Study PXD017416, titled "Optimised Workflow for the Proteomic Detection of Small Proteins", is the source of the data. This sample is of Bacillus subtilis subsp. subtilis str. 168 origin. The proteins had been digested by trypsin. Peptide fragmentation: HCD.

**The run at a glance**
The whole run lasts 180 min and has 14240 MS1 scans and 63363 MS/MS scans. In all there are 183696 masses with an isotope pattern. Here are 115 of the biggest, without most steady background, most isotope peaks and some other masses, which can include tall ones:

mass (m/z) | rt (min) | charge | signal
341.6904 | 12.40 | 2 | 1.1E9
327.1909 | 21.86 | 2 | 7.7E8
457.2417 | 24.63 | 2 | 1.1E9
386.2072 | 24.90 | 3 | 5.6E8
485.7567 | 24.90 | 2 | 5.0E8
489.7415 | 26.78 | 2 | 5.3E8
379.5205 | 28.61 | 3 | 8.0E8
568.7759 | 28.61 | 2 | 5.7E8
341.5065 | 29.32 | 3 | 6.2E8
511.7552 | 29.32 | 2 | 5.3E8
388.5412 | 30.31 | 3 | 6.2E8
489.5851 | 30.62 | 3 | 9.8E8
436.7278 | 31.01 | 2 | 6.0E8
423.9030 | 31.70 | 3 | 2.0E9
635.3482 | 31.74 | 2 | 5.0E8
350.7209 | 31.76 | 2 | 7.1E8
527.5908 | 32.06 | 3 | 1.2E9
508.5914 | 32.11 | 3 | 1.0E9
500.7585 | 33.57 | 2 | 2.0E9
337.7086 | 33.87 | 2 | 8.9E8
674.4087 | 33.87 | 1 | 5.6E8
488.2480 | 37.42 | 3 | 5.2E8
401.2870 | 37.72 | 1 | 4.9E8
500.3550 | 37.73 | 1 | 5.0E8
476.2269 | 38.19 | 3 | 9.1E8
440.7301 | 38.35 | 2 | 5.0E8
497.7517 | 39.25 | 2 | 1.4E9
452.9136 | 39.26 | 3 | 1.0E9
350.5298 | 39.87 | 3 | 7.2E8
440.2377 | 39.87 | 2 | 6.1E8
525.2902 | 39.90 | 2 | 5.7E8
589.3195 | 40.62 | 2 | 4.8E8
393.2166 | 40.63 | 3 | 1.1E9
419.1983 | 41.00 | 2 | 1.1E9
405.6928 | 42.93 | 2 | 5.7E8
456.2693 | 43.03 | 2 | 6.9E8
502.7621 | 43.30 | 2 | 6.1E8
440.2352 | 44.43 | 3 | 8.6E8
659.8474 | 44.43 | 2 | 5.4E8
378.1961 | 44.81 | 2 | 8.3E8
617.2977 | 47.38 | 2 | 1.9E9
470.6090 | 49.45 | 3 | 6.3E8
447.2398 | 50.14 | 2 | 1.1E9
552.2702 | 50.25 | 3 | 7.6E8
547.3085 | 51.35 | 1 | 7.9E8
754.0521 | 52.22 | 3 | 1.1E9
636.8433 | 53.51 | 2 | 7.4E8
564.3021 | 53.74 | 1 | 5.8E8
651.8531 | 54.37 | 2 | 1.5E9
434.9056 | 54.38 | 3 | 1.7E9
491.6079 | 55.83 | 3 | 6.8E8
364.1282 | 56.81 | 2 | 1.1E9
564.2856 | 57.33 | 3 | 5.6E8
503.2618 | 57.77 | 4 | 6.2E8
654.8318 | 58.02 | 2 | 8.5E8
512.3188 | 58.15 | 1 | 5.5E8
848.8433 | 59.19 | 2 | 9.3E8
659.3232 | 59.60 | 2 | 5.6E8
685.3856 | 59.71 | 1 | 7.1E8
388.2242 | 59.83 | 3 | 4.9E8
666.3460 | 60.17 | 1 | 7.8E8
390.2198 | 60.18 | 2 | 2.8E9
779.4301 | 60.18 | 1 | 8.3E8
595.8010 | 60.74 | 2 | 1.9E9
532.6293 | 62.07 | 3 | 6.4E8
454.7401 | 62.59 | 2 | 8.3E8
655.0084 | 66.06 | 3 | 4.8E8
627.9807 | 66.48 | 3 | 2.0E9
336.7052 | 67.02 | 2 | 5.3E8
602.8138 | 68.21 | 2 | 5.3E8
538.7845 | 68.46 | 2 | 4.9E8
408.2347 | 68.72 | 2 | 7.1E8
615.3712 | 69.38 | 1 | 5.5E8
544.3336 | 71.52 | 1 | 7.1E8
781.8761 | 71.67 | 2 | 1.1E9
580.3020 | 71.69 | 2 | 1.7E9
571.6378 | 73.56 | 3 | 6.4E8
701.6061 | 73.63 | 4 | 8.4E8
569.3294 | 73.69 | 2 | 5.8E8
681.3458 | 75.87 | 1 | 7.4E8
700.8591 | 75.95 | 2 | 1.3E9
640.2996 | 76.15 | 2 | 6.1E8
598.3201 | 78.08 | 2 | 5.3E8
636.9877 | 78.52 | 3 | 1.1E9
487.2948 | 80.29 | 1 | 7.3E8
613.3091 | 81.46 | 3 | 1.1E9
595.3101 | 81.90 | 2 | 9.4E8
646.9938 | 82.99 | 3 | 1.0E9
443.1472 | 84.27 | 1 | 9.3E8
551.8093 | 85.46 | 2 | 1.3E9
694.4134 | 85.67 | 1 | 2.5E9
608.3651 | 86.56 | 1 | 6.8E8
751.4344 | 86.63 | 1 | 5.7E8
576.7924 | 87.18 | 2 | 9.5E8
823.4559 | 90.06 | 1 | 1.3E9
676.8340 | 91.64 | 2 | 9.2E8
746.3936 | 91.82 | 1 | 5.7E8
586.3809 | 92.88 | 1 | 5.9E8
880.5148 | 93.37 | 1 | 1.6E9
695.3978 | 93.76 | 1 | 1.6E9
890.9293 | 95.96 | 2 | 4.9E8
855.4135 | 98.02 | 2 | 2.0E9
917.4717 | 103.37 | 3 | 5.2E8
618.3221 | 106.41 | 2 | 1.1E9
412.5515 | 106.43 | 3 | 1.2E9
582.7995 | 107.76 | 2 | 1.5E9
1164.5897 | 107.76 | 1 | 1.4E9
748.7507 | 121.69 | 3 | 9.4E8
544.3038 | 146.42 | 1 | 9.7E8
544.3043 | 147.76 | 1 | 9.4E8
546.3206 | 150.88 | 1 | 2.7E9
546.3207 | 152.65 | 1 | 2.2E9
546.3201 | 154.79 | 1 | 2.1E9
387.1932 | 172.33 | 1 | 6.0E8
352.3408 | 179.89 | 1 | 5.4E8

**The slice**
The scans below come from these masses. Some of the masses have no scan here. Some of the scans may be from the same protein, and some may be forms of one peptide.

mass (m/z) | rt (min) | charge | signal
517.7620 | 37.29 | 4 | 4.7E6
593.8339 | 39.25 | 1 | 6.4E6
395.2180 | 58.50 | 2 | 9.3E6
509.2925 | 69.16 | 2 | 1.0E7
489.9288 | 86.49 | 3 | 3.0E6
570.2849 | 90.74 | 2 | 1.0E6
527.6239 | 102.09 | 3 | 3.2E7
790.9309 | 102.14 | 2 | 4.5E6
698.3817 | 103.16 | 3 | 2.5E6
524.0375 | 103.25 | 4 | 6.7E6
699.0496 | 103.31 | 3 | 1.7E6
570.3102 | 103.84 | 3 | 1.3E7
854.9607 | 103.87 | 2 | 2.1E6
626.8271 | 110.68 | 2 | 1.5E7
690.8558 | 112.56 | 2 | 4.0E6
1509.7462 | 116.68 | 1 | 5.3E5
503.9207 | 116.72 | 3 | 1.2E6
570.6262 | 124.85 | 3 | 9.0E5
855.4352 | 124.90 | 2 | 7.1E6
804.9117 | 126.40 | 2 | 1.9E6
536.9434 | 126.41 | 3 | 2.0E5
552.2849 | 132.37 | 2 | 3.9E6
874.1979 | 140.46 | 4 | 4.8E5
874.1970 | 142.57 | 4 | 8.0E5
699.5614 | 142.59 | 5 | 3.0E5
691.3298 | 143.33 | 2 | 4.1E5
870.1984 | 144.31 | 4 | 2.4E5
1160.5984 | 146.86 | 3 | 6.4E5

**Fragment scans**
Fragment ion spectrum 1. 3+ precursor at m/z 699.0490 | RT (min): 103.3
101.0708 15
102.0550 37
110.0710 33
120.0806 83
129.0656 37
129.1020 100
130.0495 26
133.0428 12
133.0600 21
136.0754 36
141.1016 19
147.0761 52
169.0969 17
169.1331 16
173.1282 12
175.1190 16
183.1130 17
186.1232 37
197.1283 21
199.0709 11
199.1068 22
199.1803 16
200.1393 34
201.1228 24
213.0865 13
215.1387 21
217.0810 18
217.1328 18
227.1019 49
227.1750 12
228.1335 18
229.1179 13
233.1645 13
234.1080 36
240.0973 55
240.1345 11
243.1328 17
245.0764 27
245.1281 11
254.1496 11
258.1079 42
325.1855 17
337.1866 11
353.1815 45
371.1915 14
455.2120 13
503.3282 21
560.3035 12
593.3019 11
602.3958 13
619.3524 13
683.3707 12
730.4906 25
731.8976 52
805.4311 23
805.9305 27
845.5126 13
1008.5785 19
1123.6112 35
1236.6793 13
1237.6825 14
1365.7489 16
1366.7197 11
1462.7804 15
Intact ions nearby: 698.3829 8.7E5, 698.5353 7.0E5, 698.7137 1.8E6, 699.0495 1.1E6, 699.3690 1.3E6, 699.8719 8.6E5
Peak assignments: Imm-F 120.0806; b2-H2O 240.0973; y12²⁺ 731.8976; b3-H2O 353.1815; b2 258.1079; a1 102.0550; Imm-Y 136.0754; y9 1123.6112; y13²⁺ isotope 805.9305; y6 730.4906; y13²⁺ 805.4311; y4 503.3282; y8 1008.5785; y1 175.1190; y11 1365.7489; y12 1462.7804; Imm-Q 101.0708; y10 isotope 1237.6825; b3 371.1915; y5 602.3958; PEID internal 455.2120; y10 1236.6793; y7 845.5126; y11²⁺ 683.3707
Rank 1: EQLIFPEIDYDKVTKVR as its M+2 isotope
Confidence: 0.99
Source protein: Large ribosomal subunit protein uL5 (rplE, P12877)

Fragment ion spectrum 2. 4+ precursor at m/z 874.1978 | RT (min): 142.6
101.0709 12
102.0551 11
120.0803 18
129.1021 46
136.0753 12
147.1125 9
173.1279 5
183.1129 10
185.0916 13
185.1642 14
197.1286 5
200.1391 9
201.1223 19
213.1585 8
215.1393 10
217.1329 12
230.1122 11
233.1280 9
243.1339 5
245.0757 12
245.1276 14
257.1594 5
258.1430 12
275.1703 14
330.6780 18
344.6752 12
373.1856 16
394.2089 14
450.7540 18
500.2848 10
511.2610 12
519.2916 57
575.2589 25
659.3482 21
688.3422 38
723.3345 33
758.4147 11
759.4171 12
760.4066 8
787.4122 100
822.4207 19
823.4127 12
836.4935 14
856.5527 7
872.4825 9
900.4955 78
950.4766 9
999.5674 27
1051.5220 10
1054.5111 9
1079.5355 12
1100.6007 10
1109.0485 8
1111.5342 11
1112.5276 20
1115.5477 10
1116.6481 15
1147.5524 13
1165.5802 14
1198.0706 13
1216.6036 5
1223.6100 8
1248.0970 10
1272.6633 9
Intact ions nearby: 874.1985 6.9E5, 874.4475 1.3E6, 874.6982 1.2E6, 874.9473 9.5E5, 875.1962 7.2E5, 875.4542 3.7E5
Peak assignments: b7 787.4122; b8 900.4955; y4 519.2916; y1-H2O 129.1021; b6 688.3422; b9 999.5674; b5 575.2589; y6-CH4SO 659.3482; VT internal 201.1223; y7 822.4207; b8²⁺ 450.7540; b2-NH3²⁺ 120.0803; PFQ internal 373.1856; y2 275.1703; b21²⁺ 1165.5802; PF internal 245.1276; IV-CO internal 185.1642; b8-CH4SO 836.4935; b7²⁺ 394.2089; Imm-Q 101.0709; b5-CH4SO 511.2610; b6²⁺ 344.6752; y19-CH4SO²⁺ 1079.5355; PF-CO internal 217.1329; y2-NH3 258.1430; DE internal 245.0757; a7 759.4171; y19²⁺ 1111.5342; y7-CH4SO 758.4147; Imm-E 102.0551; TQ internal 230.1122; y22²⁺ 1248.0970; y9 1051.5220; LT internal 215.1393; VT-H2O internal 183.1129; b9²⁺ 500.2848; b10 1100.6007; b23²⁺ 1272.6633; y18²⁺ 1054.5111; y8 950.4766; y1 147.1125; b20²⁺ 1109.0485; IV internal 213.1585; LT-H2O internal 197.1286; EL internal 243.1339; y2-H2O 257.1594; VT-CO internal 173.1279
Rank 1: VRGM(ox)DIVIVTTANTDEEARELLTQVGM(ox)PFQK
Confidence: 0.99
Source protein: Large ribosomal subunit protein uL5 (rplE, P12877)

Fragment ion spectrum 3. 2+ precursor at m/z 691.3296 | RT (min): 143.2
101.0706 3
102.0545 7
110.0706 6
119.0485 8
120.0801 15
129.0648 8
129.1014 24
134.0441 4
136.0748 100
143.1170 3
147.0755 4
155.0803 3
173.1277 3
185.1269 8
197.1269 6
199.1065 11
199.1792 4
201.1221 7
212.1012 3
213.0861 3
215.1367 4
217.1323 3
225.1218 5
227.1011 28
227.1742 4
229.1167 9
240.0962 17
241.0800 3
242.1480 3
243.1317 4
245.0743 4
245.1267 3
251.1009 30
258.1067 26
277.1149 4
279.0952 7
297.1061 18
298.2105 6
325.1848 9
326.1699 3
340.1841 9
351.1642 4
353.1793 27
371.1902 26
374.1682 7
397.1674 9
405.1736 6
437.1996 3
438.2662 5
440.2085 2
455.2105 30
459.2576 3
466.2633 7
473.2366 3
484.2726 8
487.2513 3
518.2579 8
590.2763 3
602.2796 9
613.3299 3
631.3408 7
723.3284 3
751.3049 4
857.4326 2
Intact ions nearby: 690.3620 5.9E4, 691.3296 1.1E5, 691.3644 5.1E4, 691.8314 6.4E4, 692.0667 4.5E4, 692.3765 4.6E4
Peak assignments: Imm-Y 136.0748; PEID internal 455.2105; PE internal 227.1011; b3-H2O 353.1793; b2 258.1067; b3 371.1902; y2 297.1061; b2-H2O 240.0962; Imm-F 120.0801; PE-CO internal 199.1065; ID internal 229.1167; PEI internal 340.1841; b4 484.2726; y2-H2O 279.0952; ID-CO internal 201.1221; a1 102.0545; FPE internal 374.1682; b4-H2O 466.2633; b5 631.3408; EI-H2O internal 225.1218; LI-CO internal 199.1792; y1 134.0441; LI internal 227.1742; y6 751.3049; EI-CO internal 215.1367; EI internal 243.1317; QL internal 242.1480; IFPE internal 487.2513; FP-CO internal 217.1323; Imm-Q 101.0706; FP internal 245.1267; b5-H2O 613.3299; b2-NH3 241.0800; b7 857.4326
Rank 1: EQLIFPEIDYD
Confidence: 0.99
Source protein: Large ribosomal subunit protein uL5 (rplE, P12877)

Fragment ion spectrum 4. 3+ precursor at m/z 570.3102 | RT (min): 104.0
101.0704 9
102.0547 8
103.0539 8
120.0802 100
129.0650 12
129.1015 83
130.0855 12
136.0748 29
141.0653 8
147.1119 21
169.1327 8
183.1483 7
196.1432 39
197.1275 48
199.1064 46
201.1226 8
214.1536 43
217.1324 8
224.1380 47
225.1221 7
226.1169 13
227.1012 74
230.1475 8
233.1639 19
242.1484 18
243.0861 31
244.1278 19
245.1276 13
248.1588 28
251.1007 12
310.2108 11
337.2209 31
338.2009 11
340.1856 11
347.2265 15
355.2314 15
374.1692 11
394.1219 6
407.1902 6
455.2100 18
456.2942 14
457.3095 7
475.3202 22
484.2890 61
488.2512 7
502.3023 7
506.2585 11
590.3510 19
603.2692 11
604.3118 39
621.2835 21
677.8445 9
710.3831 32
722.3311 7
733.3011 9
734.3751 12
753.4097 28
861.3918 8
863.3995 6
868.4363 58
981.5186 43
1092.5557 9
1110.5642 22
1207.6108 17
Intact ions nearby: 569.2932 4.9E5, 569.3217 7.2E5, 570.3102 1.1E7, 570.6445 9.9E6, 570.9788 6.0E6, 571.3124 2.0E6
Peak assignments: Imm-F 120.0802; y1-H2O 129.1015; PE internal 227.1012; b4-H2O 484.2890; y7 868.4363; b2-H2O 224.1380; PE-CO internal 199.1064; y8 981.5186; a2 214.1536; y10²⁺ 604.3118; b6-H2O 710.3831; b3-H2O 337.2209; Imm-Y 136.0748; y6 753.4097; y2 248.1588; y4 475.3202; y9 1110.5642; y1 147.1119; DK internal 244.1278; y5 590.3510; b2 242.1484; PEID internal 455.2100; y10 1207.6108; b3 355.2314; y3 347.2265; FP internal 245.1276; y1-NH3 130.0855; YDKV internal 506.2585; FPE internal 374.1692; PEI internal 340.1856; a1 101.0704; PEIDYD internal 733.3011; y11²⁺ 677.8445; y9-H2O 1092.5557; Imm-E 102.0547; FP-CO internal 217.1324; VT internal 201.1226; y2-H2O 230.1475; b2-NH3 225.1221; b4 502.3023; y4-H2O 457.3095; DYD internal 394.1219; YDK internal 407.1902
Rank 1: QLIFPEIDYDKVTK
Confidence: 0.99
Source protein: Large ribosomal subunit protein uL5 (rplE, P12877)

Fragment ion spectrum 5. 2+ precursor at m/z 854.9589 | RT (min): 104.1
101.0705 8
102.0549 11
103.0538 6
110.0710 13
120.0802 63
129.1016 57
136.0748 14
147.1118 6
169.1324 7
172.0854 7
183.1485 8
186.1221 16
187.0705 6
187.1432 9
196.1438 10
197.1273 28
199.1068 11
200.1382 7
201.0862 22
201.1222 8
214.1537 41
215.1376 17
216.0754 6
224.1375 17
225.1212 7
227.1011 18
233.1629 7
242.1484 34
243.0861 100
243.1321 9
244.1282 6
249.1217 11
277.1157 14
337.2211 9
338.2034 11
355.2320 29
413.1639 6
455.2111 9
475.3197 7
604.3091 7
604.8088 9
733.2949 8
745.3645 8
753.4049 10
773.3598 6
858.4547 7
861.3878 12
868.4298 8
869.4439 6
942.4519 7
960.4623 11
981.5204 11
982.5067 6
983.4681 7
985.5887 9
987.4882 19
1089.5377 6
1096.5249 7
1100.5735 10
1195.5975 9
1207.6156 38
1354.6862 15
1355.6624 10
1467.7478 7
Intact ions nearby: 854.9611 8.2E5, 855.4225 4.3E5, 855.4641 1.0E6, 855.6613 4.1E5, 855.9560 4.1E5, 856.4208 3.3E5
The same neutral mass as scan 4, at another charge and at about the same time. Recurring here: scan 4's b3, y1, y4, y6, y7, y8, y10 and y10²⁺.
Peak assignments: Imm-F 120.0802; y1-H2O 129.1016; a2 214.1537; y10 1207.6156; b2 242.1484; b3 355.2320; b2-H2O 224.1375; y11 1354.6862; Imm-Y 136.0748; y8 981.5204; Imm-E 102.0549; b3-NH3 338.2034; y6 753.4049; PEID internal 455.2111; y10²⁺ isotope 604.8088; b3-H2O 337.2211; PEIDYD internal 733.2949; a1 101.0705; y7 868.4298; y10²⁺ 604.3091; y4 475.3197; b2-NH3 225.1212; y12 1467.7478; y1 147.1118
Rank 1: QLIFPEIDYDKVTK
Confidence: 0.99
Source protein: Large ribosomal subunit protein uL5 (rplE, P12877)

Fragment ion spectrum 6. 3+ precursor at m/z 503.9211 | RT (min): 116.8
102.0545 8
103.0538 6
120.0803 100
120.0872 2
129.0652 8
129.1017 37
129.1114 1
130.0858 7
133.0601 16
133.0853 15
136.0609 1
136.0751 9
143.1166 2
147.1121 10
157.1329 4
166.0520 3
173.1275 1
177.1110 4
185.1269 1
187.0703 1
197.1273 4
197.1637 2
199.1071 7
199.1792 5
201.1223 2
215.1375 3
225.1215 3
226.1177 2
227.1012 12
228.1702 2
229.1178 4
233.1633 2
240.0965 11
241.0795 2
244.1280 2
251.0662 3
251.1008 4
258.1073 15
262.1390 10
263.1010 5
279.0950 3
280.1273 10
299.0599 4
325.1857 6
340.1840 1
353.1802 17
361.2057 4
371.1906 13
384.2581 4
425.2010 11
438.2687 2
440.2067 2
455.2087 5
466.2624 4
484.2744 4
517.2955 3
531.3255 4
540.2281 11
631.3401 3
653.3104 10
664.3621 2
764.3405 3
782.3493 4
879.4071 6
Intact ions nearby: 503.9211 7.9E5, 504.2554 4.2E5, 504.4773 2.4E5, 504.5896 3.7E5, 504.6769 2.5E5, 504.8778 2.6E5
Against scan 3, this peptide measures about 128.10 Da heavier. Recurring here: that scan's b2, b3, b4 and b5. Moved by the same mass: that scan's y1 to 262.1390 (y2 here), y2 to 425.2010 (y3 here), y6 to 879.4071 (y7 here).
Peak assignments: Imm-F 120.0803; y1-H2O 129.1017; b3-H2O 353.1802; b2 258.1073; b3 371.1906; PE internal 227.1012; y4 540.2281; b2-H2O 240.0965; y3 425.2010; y5 653.3104; y1 147.1121; y2 262.1390; Imm-Y 136.0751; a1 102.0545; y1-NH3 130.0858; PE-CO internal 199.1071; y7 879.4071; PEID internal 455.2087; y6 782.3493; b4-H2O 466.2624; ID internal 229.1178; b4 484.2744; DY-CO internal 251.1008; y6-H2O 764.3405; b5 631.3401; DY internal 279.0950; y2-H2O 244.1280; ID-CO internal 201.1223; y7²⁺ 440.2067; b2-NH3 241.0795; PEI internal 340.1840
Rank 1: EQLIFPEIDYDK
Confidence: 0.99
Source protein: Large ribosomal subunit protein uL5 (rplE, P12877)

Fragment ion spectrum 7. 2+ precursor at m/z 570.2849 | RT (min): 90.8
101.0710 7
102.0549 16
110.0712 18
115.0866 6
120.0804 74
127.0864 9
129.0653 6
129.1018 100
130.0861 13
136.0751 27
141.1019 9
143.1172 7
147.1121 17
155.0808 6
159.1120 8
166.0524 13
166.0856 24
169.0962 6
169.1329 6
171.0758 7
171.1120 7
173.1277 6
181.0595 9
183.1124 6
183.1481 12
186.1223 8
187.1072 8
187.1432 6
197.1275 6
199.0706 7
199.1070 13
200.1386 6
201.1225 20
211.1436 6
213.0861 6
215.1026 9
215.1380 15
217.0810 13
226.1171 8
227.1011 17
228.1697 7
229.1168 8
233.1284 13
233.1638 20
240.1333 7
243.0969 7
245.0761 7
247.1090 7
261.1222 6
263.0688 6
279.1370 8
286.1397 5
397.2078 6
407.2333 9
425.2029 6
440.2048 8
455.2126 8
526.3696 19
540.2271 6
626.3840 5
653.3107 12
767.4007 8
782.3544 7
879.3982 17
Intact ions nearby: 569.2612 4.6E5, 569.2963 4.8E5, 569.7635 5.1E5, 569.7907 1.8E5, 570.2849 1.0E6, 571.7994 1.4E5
Relative to scan 6, this peptide measures about 370.19 Da lighter. Shared peaks include that scan's y1, y3, y4, y5, y6, y7 and y7²⁺.
Peak assignments: y1-H2O 129.1018; Imm-F 120.0804; Imm-Y 136.0751; a2 233.1638; y1 147.1121; y7 879.3982; Imm-E 102.0549; y1-NH3 130.0861; y5 653.3107; PEID internal 455.2126; y7²⁺ 440.2048; y6 782.3544; y4 540.2271; y3 425.2029
Rank 1: IFPEIDYDK
Confidence: 0.95
Source protein: Large ribosomal subunit protein uL5 (rplE, P12877)

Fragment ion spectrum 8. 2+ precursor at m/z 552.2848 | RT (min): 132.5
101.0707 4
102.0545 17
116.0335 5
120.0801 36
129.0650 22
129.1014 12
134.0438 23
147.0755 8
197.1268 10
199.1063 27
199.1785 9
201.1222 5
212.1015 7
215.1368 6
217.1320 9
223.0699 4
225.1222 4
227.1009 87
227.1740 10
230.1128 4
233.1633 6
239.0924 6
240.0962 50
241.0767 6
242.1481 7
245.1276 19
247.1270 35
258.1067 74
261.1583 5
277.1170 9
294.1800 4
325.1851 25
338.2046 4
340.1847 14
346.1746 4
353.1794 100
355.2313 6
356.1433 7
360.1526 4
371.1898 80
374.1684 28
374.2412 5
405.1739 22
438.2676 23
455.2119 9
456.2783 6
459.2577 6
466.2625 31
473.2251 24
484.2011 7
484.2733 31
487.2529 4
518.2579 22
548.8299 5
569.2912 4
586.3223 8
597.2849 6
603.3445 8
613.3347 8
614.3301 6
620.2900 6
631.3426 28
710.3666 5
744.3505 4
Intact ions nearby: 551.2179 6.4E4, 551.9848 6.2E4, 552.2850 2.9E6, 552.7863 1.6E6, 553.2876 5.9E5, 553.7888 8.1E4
Against scan 3, the neutral mass is about 278.09 Da lighter. The peaks in common include that scan's b2, b3, b4, b5 and y1. Shifted by that mass: that scan's y6 to 473.2251 (y4 here).
Peak assignments: b3-H2O 353.1794; PE internal 227.1009; b3 371.1898; b2 258.1067; b2-H2O 240.0962; Imm-F 120.0801; y2 247.1270; b4-H2O 466.2625; b4 484.2733; FPE internal 374.1684; b5 631.3426; PE-CO internal 199.1063; y4 473.2251; y1 134.0438; FP internal 245.1276; a1 102.0545; PEI internal 340.1847; LI internal 227.1740; FP-CO internal 217.1320; LI-CO internal 199.1785; y4-H2O 455.2119; b5-H2O 613.3347; a5 603.3445; QL internal 242.1481; a4 456.2783; y5 620.2900; QLI internal 355.2313; IF-CO internal 233.1633; LIF internal 374.2412; y1-H2O 116.0335; IF internal 261.1583; IFPE internal 487.2529; Imm-Q 101.0707; a2 230.1128
Rank 1: EQLIFPEID
Confidence: 0.99
Source protein: Large ribosomal subunit protein uL5 (rplE, P12877)

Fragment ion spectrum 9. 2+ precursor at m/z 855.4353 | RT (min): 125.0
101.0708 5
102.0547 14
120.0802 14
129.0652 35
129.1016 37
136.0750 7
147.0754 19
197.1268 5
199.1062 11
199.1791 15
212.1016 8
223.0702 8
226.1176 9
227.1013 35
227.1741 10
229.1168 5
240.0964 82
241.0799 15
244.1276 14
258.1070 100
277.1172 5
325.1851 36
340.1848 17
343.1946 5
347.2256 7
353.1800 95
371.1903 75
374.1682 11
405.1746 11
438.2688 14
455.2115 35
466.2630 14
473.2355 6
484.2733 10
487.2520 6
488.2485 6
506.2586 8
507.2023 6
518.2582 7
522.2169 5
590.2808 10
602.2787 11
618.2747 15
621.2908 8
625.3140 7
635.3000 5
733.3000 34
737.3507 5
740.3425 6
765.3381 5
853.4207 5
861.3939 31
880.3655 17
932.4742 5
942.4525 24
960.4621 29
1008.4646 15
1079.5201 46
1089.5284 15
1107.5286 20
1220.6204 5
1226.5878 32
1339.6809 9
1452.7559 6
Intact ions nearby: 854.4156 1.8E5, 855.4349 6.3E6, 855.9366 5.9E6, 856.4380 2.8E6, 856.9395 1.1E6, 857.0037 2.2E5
Against scan 6, the neutral mass is about 200.11 Da heavier. The peaks in common include that scan's b2, b3 and b4. Shifted by that mass: scan 6's y1 to 347.2256 (y3 here), y3 to 625.3140 (y5 here), y4 to 740.3425 (y6 here), y5 to 853.4207 (y7 here), y7 to 1079.5201 (y9 here).
Peak assignments: b2 258.1070; b3-H2O 353.1800; b2-H2O 240.0964; b3 371.1903; y9 1079.5201; PEID internal 455.2115; PE internal 227.1013; PEIDYD internal 733.3000; y10 1226.5878; PEI internal 340.1848; LI-CO internal 199.1791; b2-NH3 241.0799; PEIDY internal 618.2747; DK internal 244.1276; b4-H2O 466.2630; Imm-F 120.0802; a1 102.0547; FPE internal 374.1682; PE-CO internal 199.1062; LI internal 227.1741; b4 484.2733; y11 1339.6809; YDKV internal 506.2586; y5 625.3140; Imm-Y 136.0750; y3 347.2256; IFPE internal 487.2520; y6 740.3425; y12 1452.7559; IDYD internal 507.2023; a3 343.1946; ID internal 229.1168; DYDK internal 522.2169; Imm-Q 101.0708; y7 853.4207
Rank 1: EQLIFPEIDYDKVT
Confidence: 0.99
Source protein: Large ribosomal subunit protein uL5 (rplE, P12877)

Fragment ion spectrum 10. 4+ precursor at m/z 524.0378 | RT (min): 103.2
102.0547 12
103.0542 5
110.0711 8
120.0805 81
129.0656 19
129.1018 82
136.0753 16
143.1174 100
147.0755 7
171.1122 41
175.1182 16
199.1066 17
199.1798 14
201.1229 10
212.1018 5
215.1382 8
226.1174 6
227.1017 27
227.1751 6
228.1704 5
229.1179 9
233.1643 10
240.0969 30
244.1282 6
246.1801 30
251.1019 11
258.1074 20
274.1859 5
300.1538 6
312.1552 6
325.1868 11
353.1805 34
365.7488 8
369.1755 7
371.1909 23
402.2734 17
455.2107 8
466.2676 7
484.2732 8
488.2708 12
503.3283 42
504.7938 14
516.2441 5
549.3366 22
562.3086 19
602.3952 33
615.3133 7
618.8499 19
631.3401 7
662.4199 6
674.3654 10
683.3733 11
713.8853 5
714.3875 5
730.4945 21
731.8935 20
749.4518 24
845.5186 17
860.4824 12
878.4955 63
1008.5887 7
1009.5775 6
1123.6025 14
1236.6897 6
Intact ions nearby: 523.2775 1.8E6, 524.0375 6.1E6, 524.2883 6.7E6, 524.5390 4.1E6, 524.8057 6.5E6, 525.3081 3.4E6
Against scan 9, the neutral mass is about 383.27 Da heavier. Shared peaks include that scan's b2, b3 and b4. Moved by the same mass: scan 9's y3 to 730.4945 (y6 here), y5 to 1008.5887 (y8 here), y6 to 1123.6025 (y9 here), y7 to 1236.6897 (y10 here).
Peak assignments: Imm-F 120.0805; y4 503.3283; b3-H2O 353.1805; y5 602.3952; b2-H2O 240.0969; PE internal 227.1017; b3 371.1909; y6 730.4945; b2 258.1074; y12²⁺ 731.8935; y10²⁺ 618.8499; y9²⁺ 562.3086; PE-CO internal 199.1066; y7 845.5186; Imm-Y 136.0753; y1 175.1182; LI-CO internal 199.1798; y9 1123.6025; y8²⁺ 504.7938; y12³⁺ 488.2708; a1 102.0547; y11²⁺ 683.3733; VT internal 201.1229; y11-H2O²⁺ 674.3654; ID internal 229.1179; b4 484.2732; PEID internal 455.2107; y6²⁺ 365.7488; b4-H2O 466.2676; y8 1008.5887; b5 631.3401; LI internal 227.1751; DK internal 244.1282; y10 1236.6897; KV internal 228.1704; y2 274.1859
Rank 1: EQLIFPEIDYDKVTKVR
Confidence: 0.99
Source protein: Large ribosomal subunit protein uL5 (rplE, P12877)

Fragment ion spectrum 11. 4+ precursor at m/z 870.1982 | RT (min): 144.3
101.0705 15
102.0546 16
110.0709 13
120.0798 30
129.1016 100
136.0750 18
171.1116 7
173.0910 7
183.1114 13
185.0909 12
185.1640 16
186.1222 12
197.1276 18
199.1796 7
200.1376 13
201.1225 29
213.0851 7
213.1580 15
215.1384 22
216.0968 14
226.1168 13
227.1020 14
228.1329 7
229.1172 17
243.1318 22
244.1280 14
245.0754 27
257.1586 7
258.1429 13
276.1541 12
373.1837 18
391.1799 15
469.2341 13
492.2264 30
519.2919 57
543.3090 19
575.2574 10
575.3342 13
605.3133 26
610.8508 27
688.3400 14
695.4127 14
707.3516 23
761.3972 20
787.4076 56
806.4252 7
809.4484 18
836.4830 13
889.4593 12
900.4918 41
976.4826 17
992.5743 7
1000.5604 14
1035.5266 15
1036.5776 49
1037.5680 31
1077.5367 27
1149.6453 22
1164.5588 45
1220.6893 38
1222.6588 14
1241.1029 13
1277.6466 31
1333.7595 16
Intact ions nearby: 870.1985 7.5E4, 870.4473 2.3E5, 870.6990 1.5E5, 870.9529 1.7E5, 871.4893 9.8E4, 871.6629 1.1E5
Relative to scan 2, this peptide measures about 16.00 Da lighter. The peaks in common include that scan's b5, b6, b7, b8 and y4. Shifted by that mass: that scan's y7 to 806.4252, y9 to 1035.5266.
Peak assignments: y1-H2O 129.1016; y4 519.2919; b7 787.4076; b8 900.4918; b2-NH3²⁺ 120.0798; y6 707.3516; y14²⁺ 809.4484; PFQ internal 373.1837; Imm-E 102.0546; Imm-Q 101.0705; y9 1035.5266; b6 688.3400; y2-NH3 258.1429; b5 575.2574; y2-H2O 257.1586; y7 806.4252
Rank 1: VRGM(ox)DIVIVTTANTDEEARELLTQVGMPFQK
Confidence: 0.90
Source protein: Large ribosomal subunit protein uL5 (rplE, P12877)

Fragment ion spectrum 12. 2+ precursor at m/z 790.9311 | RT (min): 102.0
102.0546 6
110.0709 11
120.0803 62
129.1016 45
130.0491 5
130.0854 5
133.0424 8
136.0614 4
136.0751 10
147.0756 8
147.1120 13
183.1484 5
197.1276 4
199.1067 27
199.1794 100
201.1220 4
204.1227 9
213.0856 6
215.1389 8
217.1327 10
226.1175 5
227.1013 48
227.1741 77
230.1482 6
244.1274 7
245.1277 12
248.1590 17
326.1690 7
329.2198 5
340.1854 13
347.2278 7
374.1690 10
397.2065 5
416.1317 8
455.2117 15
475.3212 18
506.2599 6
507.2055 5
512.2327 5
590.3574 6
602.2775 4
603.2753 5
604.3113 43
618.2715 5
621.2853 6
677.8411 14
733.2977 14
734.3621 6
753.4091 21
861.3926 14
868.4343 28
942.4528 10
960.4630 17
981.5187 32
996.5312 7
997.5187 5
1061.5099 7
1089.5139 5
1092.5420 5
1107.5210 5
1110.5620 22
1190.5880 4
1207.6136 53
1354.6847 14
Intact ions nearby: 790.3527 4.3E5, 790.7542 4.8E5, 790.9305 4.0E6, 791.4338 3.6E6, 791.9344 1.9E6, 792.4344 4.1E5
Relative to scan 5, the neutral mass is about 128.06 Da lighter. Shared peaks include scan 5's y1, y4, y6, y7, y8, y10, y10²⁺ and y11. Moved by the same mass: scan 5's b3 to 227.1741 (b2 here).
Peak assignments: a2 199.1794; b2 227.1741; Imm-F 120.0803; y10 1207.6136; PE internal 227.1013; y1-H2O 129.1016; y10²⁺ 604.3113; y8 981.5187; y7 868.4343; PE-CO internal 199.1067; y9 1110.5620; y6 753.4091; y4 475.3212; y2 248.1590; PEID internal 455.2117; y11 1354.6847; PEIDYD internal 733.2977; y11²⁺ 677.8411; y1 147.1120; PEI internal 340.1854; FP internal 245.1277; FP-CO internal 217.1327; FPE internal 374.1690; Imm-Y 136.0751; y3 347.2278; DK internal 244.1274; Imm-E 102.0546; YDKV internal 506.2599; y2-H2O 230.1482; y1-NH3 130.0854; y9-H2O 1092.5420; y3-H2O 329.2198; PEIDY internal 618.2715; IDYD internal 507.2055; VT internal 201.1220; y10-NH3 1190.5880
Rank 1: LIFPEIDYDKVTK
Confidence: 0.99
Source protein: Large ribosomal subunit protein uL5 (rplE, P12877)

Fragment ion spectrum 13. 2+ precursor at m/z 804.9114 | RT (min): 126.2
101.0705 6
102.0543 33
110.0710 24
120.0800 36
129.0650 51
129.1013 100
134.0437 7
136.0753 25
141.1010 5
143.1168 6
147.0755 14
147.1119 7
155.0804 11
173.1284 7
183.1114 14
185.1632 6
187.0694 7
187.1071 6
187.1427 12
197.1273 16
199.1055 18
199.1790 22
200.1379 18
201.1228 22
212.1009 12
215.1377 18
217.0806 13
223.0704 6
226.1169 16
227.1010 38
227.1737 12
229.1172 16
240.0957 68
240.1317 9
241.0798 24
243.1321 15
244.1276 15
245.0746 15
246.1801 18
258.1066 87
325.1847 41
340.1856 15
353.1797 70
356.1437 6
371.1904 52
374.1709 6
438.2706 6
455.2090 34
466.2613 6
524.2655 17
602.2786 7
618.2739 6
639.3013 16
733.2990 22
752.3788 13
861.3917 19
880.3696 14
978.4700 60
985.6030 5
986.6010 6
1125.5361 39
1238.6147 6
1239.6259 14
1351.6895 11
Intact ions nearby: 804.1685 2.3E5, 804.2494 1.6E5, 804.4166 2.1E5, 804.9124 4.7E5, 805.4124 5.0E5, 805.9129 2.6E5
Relative to scan 6, this peptide measures about 99.07 Da heavier. Shared peaks include that scan's b2 and b3. Shifted by that mass: scan 6's y1 to 246.1801 (y2 here), y3 to 524.2655 (y4 here), y4 to 639.3013 (y5 here), y5 to 752.3788 (y6 here), y7 to 978.4700 (y8 here).
Peak assignments: b2 258.1066; b3-H2O 353.1797; b2-H2O 240.0957; y8 978.4700; b3 371.1904; y9 1125.5361; PE internal 227.1010; Imm-F 120.0800; PEID internal 455.2090; a1 102.0543; Imm-Y 136.0753; b2-NH3 241.0798; LI-CO internal 199.1790; ID-CO internal 201.1228; PEIDYD internal 733.2990; y2 246.1801; PE-CO internal 199.1055; EI-CO internal 215.1377; y4 524.2655; y5 639.3013; ID internal 229.1172; PEI internal 340.1856; EI internal 243.1321; DK internal 244.1276; y6 752.3788; LI internal 227.1737; y11 1351.6895; b4-H2O 466.2613; FPE internal 374.1709; y10 1238.6147; Imm-Q 101.0705; PEIDY internal 618.2739
Rank 1: EQLIFPEIDYDKV
Confidence: 0.99
Source protein: Large ribosomal subunit protein uL5 (rplE, P12877)

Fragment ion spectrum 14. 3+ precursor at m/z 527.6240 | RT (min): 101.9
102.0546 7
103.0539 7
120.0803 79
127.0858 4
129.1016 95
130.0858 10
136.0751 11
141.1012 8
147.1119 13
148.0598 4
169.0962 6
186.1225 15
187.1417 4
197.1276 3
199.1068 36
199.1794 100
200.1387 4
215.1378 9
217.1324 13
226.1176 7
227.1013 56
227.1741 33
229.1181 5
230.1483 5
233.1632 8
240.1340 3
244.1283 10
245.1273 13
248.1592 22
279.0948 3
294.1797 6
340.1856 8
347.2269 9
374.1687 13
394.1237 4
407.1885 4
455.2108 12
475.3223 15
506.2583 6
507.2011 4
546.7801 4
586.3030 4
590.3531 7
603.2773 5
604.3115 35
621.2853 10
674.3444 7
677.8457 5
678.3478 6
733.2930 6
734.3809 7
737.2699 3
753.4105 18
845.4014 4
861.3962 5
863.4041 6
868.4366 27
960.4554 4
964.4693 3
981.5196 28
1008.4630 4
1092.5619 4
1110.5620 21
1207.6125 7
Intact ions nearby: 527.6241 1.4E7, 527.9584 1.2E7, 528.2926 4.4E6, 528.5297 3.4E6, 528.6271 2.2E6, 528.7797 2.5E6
The same neutral mass as scan 12, in a different charge state and at about the same time. Recurring here: that scan's y4, y6, y7, y8, y9, y10, y10²⁺ and y11²⁺.
Peak assignments: a2 199.1794; y1-H2O 129.1016; Imm-F 120.0803; PE internal 227.1013; PE-CO internal 199.1068; y10²⁺ 604.3115; b2 227.1741; y8 981.5196; y7 868.4366; y2 248.1592; y9 1110.5620; y6 753.4105; y4 475.3223; FP-CO internal 217.1324; FP internal 245.1273; FPE internal 374.1687; y1 147.1119; PEID internal 455.2108; Imm-Y 136.0751; DK internal 244.1283; y1-NH3 130.0858; y3 347.2269; PEI internal 340.1856; y5 590.3531; y10 1207.6125; y12²⁺ 734.3809; Imm-E 102.0546; YDKV internal 506.2583; y11²⁺ isotope 678.3478; y2-H2O 230.1483; ID internal 229.1181; y11²⁺ 677.8457; y9-H2O²⁺ 546.7801; DYD internal 394.1237; YDK internal 407.1885; DY internal 279.0948
Rank 1: LIFPEIDYDKVTK
Confidence: 0.99
Source protein: Large ribosomal subunit protein uL5 (rplE, P12877)

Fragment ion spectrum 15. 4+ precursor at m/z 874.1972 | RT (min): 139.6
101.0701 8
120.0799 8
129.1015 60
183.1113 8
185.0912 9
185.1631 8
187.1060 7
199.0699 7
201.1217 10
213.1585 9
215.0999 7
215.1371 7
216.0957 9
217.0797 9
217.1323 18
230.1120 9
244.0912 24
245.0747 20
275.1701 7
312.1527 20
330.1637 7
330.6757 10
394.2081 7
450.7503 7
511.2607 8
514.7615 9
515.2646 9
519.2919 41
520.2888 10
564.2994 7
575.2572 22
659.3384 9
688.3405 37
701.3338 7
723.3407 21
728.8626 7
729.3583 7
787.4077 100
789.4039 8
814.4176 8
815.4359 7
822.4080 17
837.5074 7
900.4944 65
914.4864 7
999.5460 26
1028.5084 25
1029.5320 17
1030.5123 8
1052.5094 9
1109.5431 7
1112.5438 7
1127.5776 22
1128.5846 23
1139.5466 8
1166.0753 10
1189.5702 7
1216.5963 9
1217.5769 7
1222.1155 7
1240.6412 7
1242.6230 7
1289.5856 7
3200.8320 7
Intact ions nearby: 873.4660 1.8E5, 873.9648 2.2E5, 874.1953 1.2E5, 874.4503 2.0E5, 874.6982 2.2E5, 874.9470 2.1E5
The same precursor as scan 2, but 3 min earlier. Shared peaks include that scan's b7, b7²⁺, b8, b8²⁺, b9, y2, y4 and y7.
Peak assignments: b7 787.4077; b8 900.4944; y1-H2O 129.1015; y4 519.2919; b6 688.3405; b9 999.5460; b5 575.2572; y6 723.3407; y7 822.4080; b5-CH4SO 511.2607; b2-NH3²⁺ 120.0799; Imm-Q 101.0701; y2 275.1701; b7²⁺ 394.2081; b8²⁺ 450.7503; b22²⁺ 1222.1155
Rank 1: VRGM(ox)DIVIVTTANTDEEARELLTQVGM(ox)PFQK
Confidence: 0.90
Source protein: Large ribosomal subunit protein uL5 (rplE, P12877)

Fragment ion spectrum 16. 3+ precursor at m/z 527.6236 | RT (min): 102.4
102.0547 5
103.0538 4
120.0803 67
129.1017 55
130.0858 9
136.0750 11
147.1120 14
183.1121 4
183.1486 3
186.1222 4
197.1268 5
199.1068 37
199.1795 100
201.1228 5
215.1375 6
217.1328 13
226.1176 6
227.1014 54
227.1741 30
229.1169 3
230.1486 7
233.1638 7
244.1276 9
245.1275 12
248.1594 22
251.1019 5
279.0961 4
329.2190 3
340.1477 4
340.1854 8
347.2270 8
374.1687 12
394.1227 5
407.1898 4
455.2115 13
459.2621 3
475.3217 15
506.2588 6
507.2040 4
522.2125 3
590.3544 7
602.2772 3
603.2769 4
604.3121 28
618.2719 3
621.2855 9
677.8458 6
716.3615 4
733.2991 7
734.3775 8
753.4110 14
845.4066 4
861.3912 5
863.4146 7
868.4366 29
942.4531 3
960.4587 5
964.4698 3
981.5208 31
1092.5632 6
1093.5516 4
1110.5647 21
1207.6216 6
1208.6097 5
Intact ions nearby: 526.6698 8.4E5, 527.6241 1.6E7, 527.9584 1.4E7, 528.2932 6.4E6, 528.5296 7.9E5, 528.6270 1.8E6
Same precursor as scan 14. The peaks in common include that scan's y5, y6, y7, y8, y9, y10, y10²⁺ and y11²⁺.
Peak assignments: a2 199.1795; Imm-F 120.0803; y1-H2O 129.1017; PE internal 227.1014; PE-CO internal 199.1068; y8 981.5208; b2 227.1741; y7 868.4366; y10²⁺ 604.3121; y2 248.1594; y9 1110.5647; y4 475.3217; y1 147.1120; y6 753.4110; FP-CO internal 217.1328; PEID internal 455.2115; FPE internal 374.1687; FP internal 245.1275; Imm-Y 136.0750; DK internal 244.1276; y1-NH3 130.0858; y3 347.2270; PEI internal 340.1854; y5 590.3544; y2-H2O 230.1486; PEIDYD internal 733.2991; y11²⁺ 677.8458; YDKV internal 506.2588; y10 1207.6216; VT internal 201.1228; DYD internal 394.1227; DY-CO internal 251.1019; Imm-E 102.0547; VT-H2O internal 183.1121; DY internal 279.0961; YDK internal 407.1898; IDYD internal 507.2040; ID internal 229.1169; PEIDY internal 618.2719; y3-H2O 329.2190
Rank 1: LIFPEIDYDKVTK
Confidence: 0.99
Source protein: Large ribosomal subunit protein uL5 (rplE, P12877)

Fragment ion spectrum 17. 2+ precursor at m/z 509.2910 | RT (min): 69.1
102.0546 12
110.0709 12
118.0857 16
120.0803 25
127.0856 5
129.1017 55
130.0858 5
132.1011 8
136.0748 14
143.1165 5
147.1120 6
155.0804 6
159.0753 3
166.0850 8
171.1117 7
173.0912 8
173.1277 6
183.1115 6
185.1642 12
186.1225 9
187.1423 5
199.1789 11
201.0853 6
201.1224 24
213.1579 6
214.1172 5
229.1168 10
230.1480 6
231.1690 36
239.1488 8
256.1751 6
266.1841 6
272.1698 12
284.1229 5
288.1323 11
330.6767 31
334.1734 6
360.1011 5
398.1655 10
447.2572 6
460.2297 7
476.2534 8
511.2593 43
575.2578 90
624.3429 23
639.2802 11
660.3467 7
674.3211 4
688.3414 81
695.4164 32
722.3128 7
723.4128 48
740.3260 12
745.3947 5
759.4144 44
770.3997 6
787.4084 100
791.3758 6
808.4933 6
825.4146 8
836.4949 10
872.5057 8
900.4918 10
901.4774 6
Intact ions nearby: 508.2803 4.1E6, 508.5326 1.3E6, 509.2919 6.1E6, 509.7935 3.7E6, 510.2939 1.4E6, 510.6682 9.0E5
Against scan 11, this peptide measures about 2460.20 Da lighter. The peaks in common include that scan's b5, b6, b7 and b8.
Peak assignments: b7 787.4084; b5 575.2578; b6 688.3414; b7-CH4SO 723.4128; a7 759.4144; b5-CH4SO 511.2593; y2 231.1690; b6-CH4SO 624.3429; y1 118.0857; b5²⁺ 288.1323; b8 900.4918; b8-CH4SO 836.4949; b2-NH3 239.1488; b4 460.2297; a6 660.3467; y8-NH3 901.4774; b2 256.1751; y2-H2O 213.1579
Rank 1: VRGM(ox)DIVIV
Confidence: 0.99
Source protein: Large ribosomal subunit protein uL5 (rplE, P12877)

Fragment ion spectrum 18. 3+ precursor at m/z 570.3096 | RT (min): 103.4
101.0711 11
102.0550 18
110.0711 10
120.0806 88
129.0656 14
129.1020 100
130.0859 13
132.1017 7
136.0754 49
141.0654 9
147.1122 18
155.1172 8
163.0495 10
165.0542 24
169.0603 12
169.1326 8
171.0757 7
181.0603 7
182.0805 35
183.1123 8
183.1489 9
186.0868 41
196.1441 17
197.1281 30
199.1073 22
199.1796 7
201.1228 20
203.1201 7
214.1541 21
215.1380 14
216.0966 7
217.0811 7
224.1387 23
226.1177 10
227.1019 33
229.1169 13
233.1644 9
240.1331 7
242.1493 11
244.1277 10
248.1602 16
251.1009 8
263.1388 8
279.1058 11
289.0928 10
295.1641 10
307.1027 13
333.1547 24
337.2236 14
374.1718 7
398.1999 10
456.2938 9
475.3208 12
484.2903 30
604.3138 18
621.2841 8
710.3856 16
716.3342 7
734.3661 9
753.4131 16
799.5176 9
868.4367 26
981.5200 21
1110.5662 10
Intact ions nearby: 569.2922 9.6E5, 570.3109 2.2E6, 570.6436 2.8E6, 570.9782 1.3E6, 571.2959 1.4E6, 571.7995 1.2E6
Same precursor as scan 4. Recurring here: scan 4's y1, y2, y4, y6, y7, y8, y9 and y10²⁺.
Peak assignments: y1-H2O 129.1020; Imm-F 120.0806; Imm-Y 136.0754; b4-H2O 484.2903; y7 868.4367; b2-H2O 224.1387; a2 214.1541; y8 981.5200; y1 147.1122; y10²⁺ 604.3138; Imm-E 102.0550; b6-H2O 710.3856; y2 248.1602; y6 753.4131; b3-H2O 337.2236; y1-NH3 130.0859; y4 475.3208; b2 242.1493; a1 101.0711; y9 1110.5662; FPE internal 374.1718
Rank 1: QLIFPEIDYDKVTK
Confidence: 0.99
Source protein: Large ribosomal subunit protein uL5 (rplE, P12877)

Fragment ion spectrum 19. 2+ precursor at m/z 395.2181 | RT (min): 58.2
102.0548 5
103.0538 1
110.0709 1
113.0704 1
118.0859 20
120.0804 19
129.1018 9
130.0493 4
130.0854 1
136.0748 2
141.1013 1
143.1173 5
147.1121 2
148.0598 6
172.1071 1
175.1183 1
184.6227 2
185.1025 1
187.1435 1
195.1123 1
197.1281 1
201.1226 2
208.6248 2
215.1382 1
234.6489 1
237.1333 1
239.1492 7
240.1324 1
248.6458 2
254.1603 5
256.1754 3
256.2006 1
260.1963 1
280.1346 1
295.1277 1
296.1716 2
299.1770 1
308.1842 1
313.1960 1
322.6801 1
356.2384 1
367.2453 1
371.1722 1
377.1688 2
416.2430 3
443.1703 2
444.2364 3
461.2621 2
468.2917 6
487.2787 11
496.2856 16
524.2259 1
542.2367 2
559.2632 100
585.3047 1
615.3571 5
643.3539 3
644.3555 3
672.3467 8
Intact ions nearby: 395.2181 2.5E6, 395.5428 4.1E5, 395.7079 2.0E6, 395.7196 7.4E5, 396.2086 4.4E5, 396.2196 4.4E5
Compared with scan 17, the neutral mass is about 228.15 Da lighter. Recurring here: scan 17's b2 and y1. Shifted by that mass: scan 17's b7 to 559.2632 (b5 here), b8 to 672.3467 (b6 here).
Peak assignments: b5 559.2632; y1 118.0859; b6 672.3467; b2-NH3 239.1492; b4 444.2364; a6 644.3555; a4 416.2430; b2 256.1754; b3-NH3 296.1716; b5-NH3 542.2367; b5²⁺ 280.1346; b3 313.1960
Rank 1: VRGMDIV
Confidence: 0.95
Source protein: Large ribosomal subunit protein uL5 (rplE, P12877)

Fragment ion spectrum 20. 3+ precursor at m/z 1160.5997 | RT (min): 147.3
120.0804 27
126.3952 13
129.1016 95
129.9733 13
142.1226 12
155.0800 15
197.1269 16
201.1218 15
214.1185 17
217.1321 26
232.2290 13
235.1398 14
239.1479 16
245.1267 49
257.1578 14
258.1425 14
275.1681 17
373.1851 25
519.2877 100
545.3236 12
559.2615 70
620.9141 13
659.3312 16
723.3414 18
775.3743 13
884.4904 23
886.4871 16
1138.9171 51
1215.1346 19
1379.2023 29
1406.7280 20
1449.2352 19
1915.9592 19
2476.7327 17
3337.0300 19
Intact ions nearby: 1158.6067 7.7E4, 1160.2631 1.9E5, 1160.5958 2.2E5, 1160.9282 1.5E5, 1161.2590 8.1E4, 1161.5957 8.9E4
Peak assignments: y4 519.2877; y1-H2O 129.1016; b5 559.2615; b2-NH3²⁺ 120.0804; PFQ internal 373.1851; b8 884.4904; y12 1406.7280; y6 723.3414; y2 275.1681; b2-NH3 239.1479; y2-H2O 257.1578; y2-NH3 258.1425
Rank 1: VRGMDIVIVTTANTDEEARELLTQVGM(ox)PFQK as its M+2 isotope
Confidence: 0.60
Source protein: Large ribosomal subunit protein uL5 (rplE, P12877), if the peptide is right

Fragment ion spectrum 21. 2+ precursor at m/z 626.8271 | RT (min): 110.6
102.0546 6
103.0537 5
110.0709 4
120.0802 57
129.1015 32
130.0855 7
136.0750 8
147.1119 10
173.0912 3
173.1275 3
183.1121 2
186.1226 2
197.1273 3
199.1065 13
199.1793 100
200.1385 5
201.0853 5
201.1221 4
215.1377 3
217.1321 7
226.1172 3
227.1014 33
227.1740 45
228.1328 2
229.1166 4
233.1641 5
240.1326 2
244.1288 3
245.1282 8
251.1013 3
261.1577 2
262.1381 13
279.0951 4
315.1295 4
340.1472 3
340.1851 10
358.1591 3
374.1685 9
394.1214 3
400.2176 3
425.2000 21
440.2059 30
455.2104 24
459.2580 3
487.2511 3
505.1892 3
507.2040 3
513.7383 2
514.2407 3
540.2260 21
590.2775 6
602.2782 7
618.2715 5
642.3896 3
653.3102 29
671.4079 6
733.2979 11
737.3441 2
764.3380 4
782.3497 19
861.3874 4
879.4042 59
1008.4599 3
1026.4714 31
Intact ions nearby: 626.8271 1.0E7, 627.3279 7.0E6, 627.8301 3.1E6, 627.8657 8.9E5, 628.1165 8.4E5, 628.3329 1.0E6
Against scan 7, the neutral mass is about 113.08 Da heavier. Recurring here: that scan's y1, y3, y4, y5, y6, y7 and y7²⁺.
Peak assignments: a2 199.1793; y7 879.4042; Imm-F 120.0802; b2 227.1740; PE internal 227.1014; y1-H2O 129.1015; y8 1026.4714; y7²⁺ 440.2059; y5 653.3102; PEID internal 455.2104; y4 540.2260; y3 425.2000; y6 782.3497; y2 262.1381; PE-CO internal 199.1065; PEIDYD internal 733.2979; y1 147.1119; PEI internal 340.1851; FPE internal 374.1685; Imm-Y 136.0750; FP internal 245.1282; FP-CO internal 217.1321; y1-NH3 130.0855; Imm-E 102.0546; PEIDY internal 618.2715; IF-CO internal 233.1641; DY internal 279.0951; ID-CO internal 201.1221; y6-H2O 764.3380; ID internal 229.1166; y7-H2O 861.3874; y2-H2O 244.1288; DYD internal 394.1214; EID-H2O internal 340.1472; DY-CO internal 251.1013; y8-H2O 1008.4599; EID internal 358.1591; y8²⁺ isotope 514.2407; IFPE internal 487.2511; IDYD internal 507.2040; y8²⁺ 513.7383; IF internal 261.1577
Rank 1: LIFPEIDYDK
Confidence: 0.99
Source protein: Large ribosomal subunit protein uL5 (rplE, P12877)

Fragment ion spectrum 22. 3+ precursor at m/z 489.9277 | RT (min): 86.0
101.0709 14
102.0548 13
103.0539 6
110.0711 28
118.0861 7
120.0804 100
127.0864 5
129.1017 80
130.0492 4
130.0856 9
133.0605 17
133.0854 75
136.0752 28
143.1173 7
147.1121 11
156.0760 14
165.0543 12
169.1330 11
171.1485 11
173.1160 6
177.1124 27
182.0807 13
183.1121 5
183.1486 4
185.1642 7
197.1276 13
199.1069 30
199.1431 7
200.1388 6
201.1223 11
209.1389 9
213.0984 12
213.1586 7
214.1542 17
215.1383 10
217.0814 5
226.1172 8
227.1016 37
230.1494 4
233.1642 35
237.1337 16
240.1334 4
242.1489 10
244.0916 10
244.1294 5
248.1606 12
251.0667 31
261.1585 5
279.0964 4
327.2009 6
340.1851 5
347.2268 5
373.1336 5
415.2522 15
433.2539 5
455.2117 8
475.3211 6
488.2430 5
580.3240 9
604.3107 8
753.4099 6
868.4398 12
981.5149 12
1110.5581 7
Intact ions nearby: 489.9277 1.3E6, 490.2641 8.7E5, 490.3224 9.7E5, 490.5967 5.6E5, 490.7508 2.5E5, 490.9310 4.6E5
Against scan 12, the neutral mass is about 113.09 Da lighter. The peaks in common include scan 12's y2, y3, y4, y6, y7, y8, y9 and y10²⁺.
Peak assignments: Imm-F 120.0804; y1-H2O 129.1017; a2 233.1642; Imm-Y 136.0752; Imm-E 102.0548; y8 981.5149; y2 248.1606; y7 868.4398; y1 147.1121; y1-NH3 130.0856; y10²⁺ 604.3107; PEID internal 455.2117; y9 1110.5581; y6 753.4099; y4 475.3211; PEI internal 340.1851; y3 347.2268; b2 261.1585; y2-H2O 230.1494
Rank 1: IFPEIDYDKVTK
Confidence: 0.99
Source protein: Large ribosomal subunit protein uL5 (rplE, P12877)

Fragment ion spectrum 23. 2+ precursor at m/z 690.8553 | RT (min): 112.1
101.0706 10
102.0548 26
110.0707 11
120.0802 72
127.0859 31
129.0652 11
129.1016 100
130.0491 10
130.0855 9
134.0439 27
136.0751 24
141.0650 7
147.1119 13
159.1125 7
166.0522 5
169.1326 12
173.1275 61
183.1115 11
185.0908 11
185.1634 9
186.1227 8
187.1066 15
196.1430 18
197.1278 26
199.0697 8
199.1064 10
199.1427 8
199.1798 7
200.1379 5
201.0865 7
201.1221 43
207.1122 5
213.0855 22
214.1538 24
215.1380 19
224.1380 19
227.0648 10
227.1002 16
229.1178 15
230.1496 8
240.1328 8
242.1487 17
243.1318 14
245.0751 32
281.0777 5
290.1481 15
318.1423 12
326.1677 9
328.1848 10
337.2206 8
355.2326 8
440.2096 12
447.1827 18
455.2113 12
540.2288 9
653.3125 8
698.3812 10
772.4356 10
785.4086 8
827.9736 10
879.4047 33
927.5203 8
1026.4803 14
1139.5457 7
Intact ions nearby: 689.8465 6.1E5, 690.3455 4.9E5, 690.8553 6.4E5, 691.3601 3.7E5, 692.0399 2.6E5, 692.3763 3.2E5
Against scan 21, this peptide measures about 128.06 Da heavier. Recurring here: scan 21's y1, y4, y5, y7, y7²⁺ and y8. Moved by the same mass: scan 21's b2 to 355.2326 (b3 here).
Peak assignments: y1-H2O 129.1016; Imm-F 120.0802; y7 879.4047; Imm-E 102.0548; a2 214.1538; Imm-Y 136.0751; b2-H2O 224.1380; b2 242.1487; y8 1026.4803; y1 147.1119; y7²⁺ 440.2096; PEID internal 455.2113; a1 101.0706; y4 540.2288; y1-NH3 130.0855; b3-H2O 337.2206; y5 653.3125; b3 355.2326; y9 1139.5457
Rank 1: QLIFPEIDYDK
Confidence: 0.99
Source protein: Large ribosomal subunit protein uL5 (rplE, P12877)

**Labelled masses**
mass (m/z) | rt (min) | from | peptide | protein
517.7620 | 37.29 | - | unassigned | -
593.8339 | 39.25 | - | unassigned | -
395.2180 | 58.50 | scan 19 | VRGMDIV | rplE
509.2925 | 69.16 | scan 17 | VRGM(ox)DIVIV | rplE
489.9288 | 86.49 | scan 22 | IFPEIDYDKVTK | rplE
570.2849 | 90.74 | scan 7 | IFPEIDYDK | rplE
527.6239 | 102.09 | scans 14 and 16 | LIFPEIDYDKVTK | rplE
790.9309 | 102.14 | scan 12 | LIFPEIDYDKVTK | rplE
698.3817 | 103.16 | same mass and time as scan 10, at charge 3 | EQLIFPEIDYDKVTKVR | rplE
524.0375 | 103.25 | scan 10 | EQLIFPEIDYDKVTKVR | rplE
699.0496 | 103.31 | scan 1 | EQLIFPEIDYDKVTKVR as its M+2 isotope | rplE
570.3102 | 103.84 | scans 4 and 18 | QLIFPEIDYDKVTK | rplE
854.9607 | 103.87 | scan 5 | QLIFPEIDYDKVTK | rplE
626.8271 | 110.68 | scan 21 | LIFPEIDYDK | rplE
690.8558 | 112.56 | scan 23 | QLIFPEIDYDK | rplE
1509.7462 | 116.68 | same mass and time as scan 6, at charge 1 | EQLIFPEIDYDK | rplE
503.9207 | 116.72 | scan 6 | EQLIFPEIDYDK | rplE
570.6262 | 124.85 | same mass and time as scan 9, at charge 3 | EQLIFPEIDYDKVT | rplE
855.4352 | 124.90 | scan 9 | EQLIFPEIDYDKVT | rplE
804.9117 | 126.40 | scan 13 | EQLIFPEIDYDKV | rplE
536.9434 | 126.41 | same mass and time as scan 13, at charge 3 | EQLIFPEIDYDKV | rplE
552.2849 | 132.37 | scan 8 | EQLIFPEID | rplE
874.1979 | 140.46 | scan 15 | VRGM(ox)DIVIVTTANTDEEARELLTQVGM(ox)PFQK | rplE
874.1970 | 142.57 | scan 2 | VRGM(ox)DIVIVTTANTDEEARELLTQVGM(ox)PFQK | rplE
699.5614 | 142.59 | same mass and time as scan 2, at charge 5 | VRGM(ox)DIVIVTTANTDEEARELLTQVGM(ox)PFQK | rplE
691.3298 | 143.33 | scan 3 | EQLIFPEIDYD | rplE
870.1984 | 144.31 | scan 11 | VRGM(ox)DIVIVTTANTDEEARELLTQVGMPFQK | rplE
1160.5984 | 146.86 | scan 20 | VRGMDIVIVTTANTDEEARELLTQVGM(ox)PFQK as its M+2 isotope (uncertain) | rplE, if the peptide is right

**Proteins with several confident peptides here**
- Scans 1, 2, 3, 4, 5, 6, 7, 8, 9, 10, 11, 12, 13, 14, 15, 16, 17, 18, 19, 21, 22 and 23: 15 peptides of Large ribosomal subunit protein uL5 (rplE, P12877). These scans cover residues 134-179 of its 179 residues. Scan 20 may belong here too.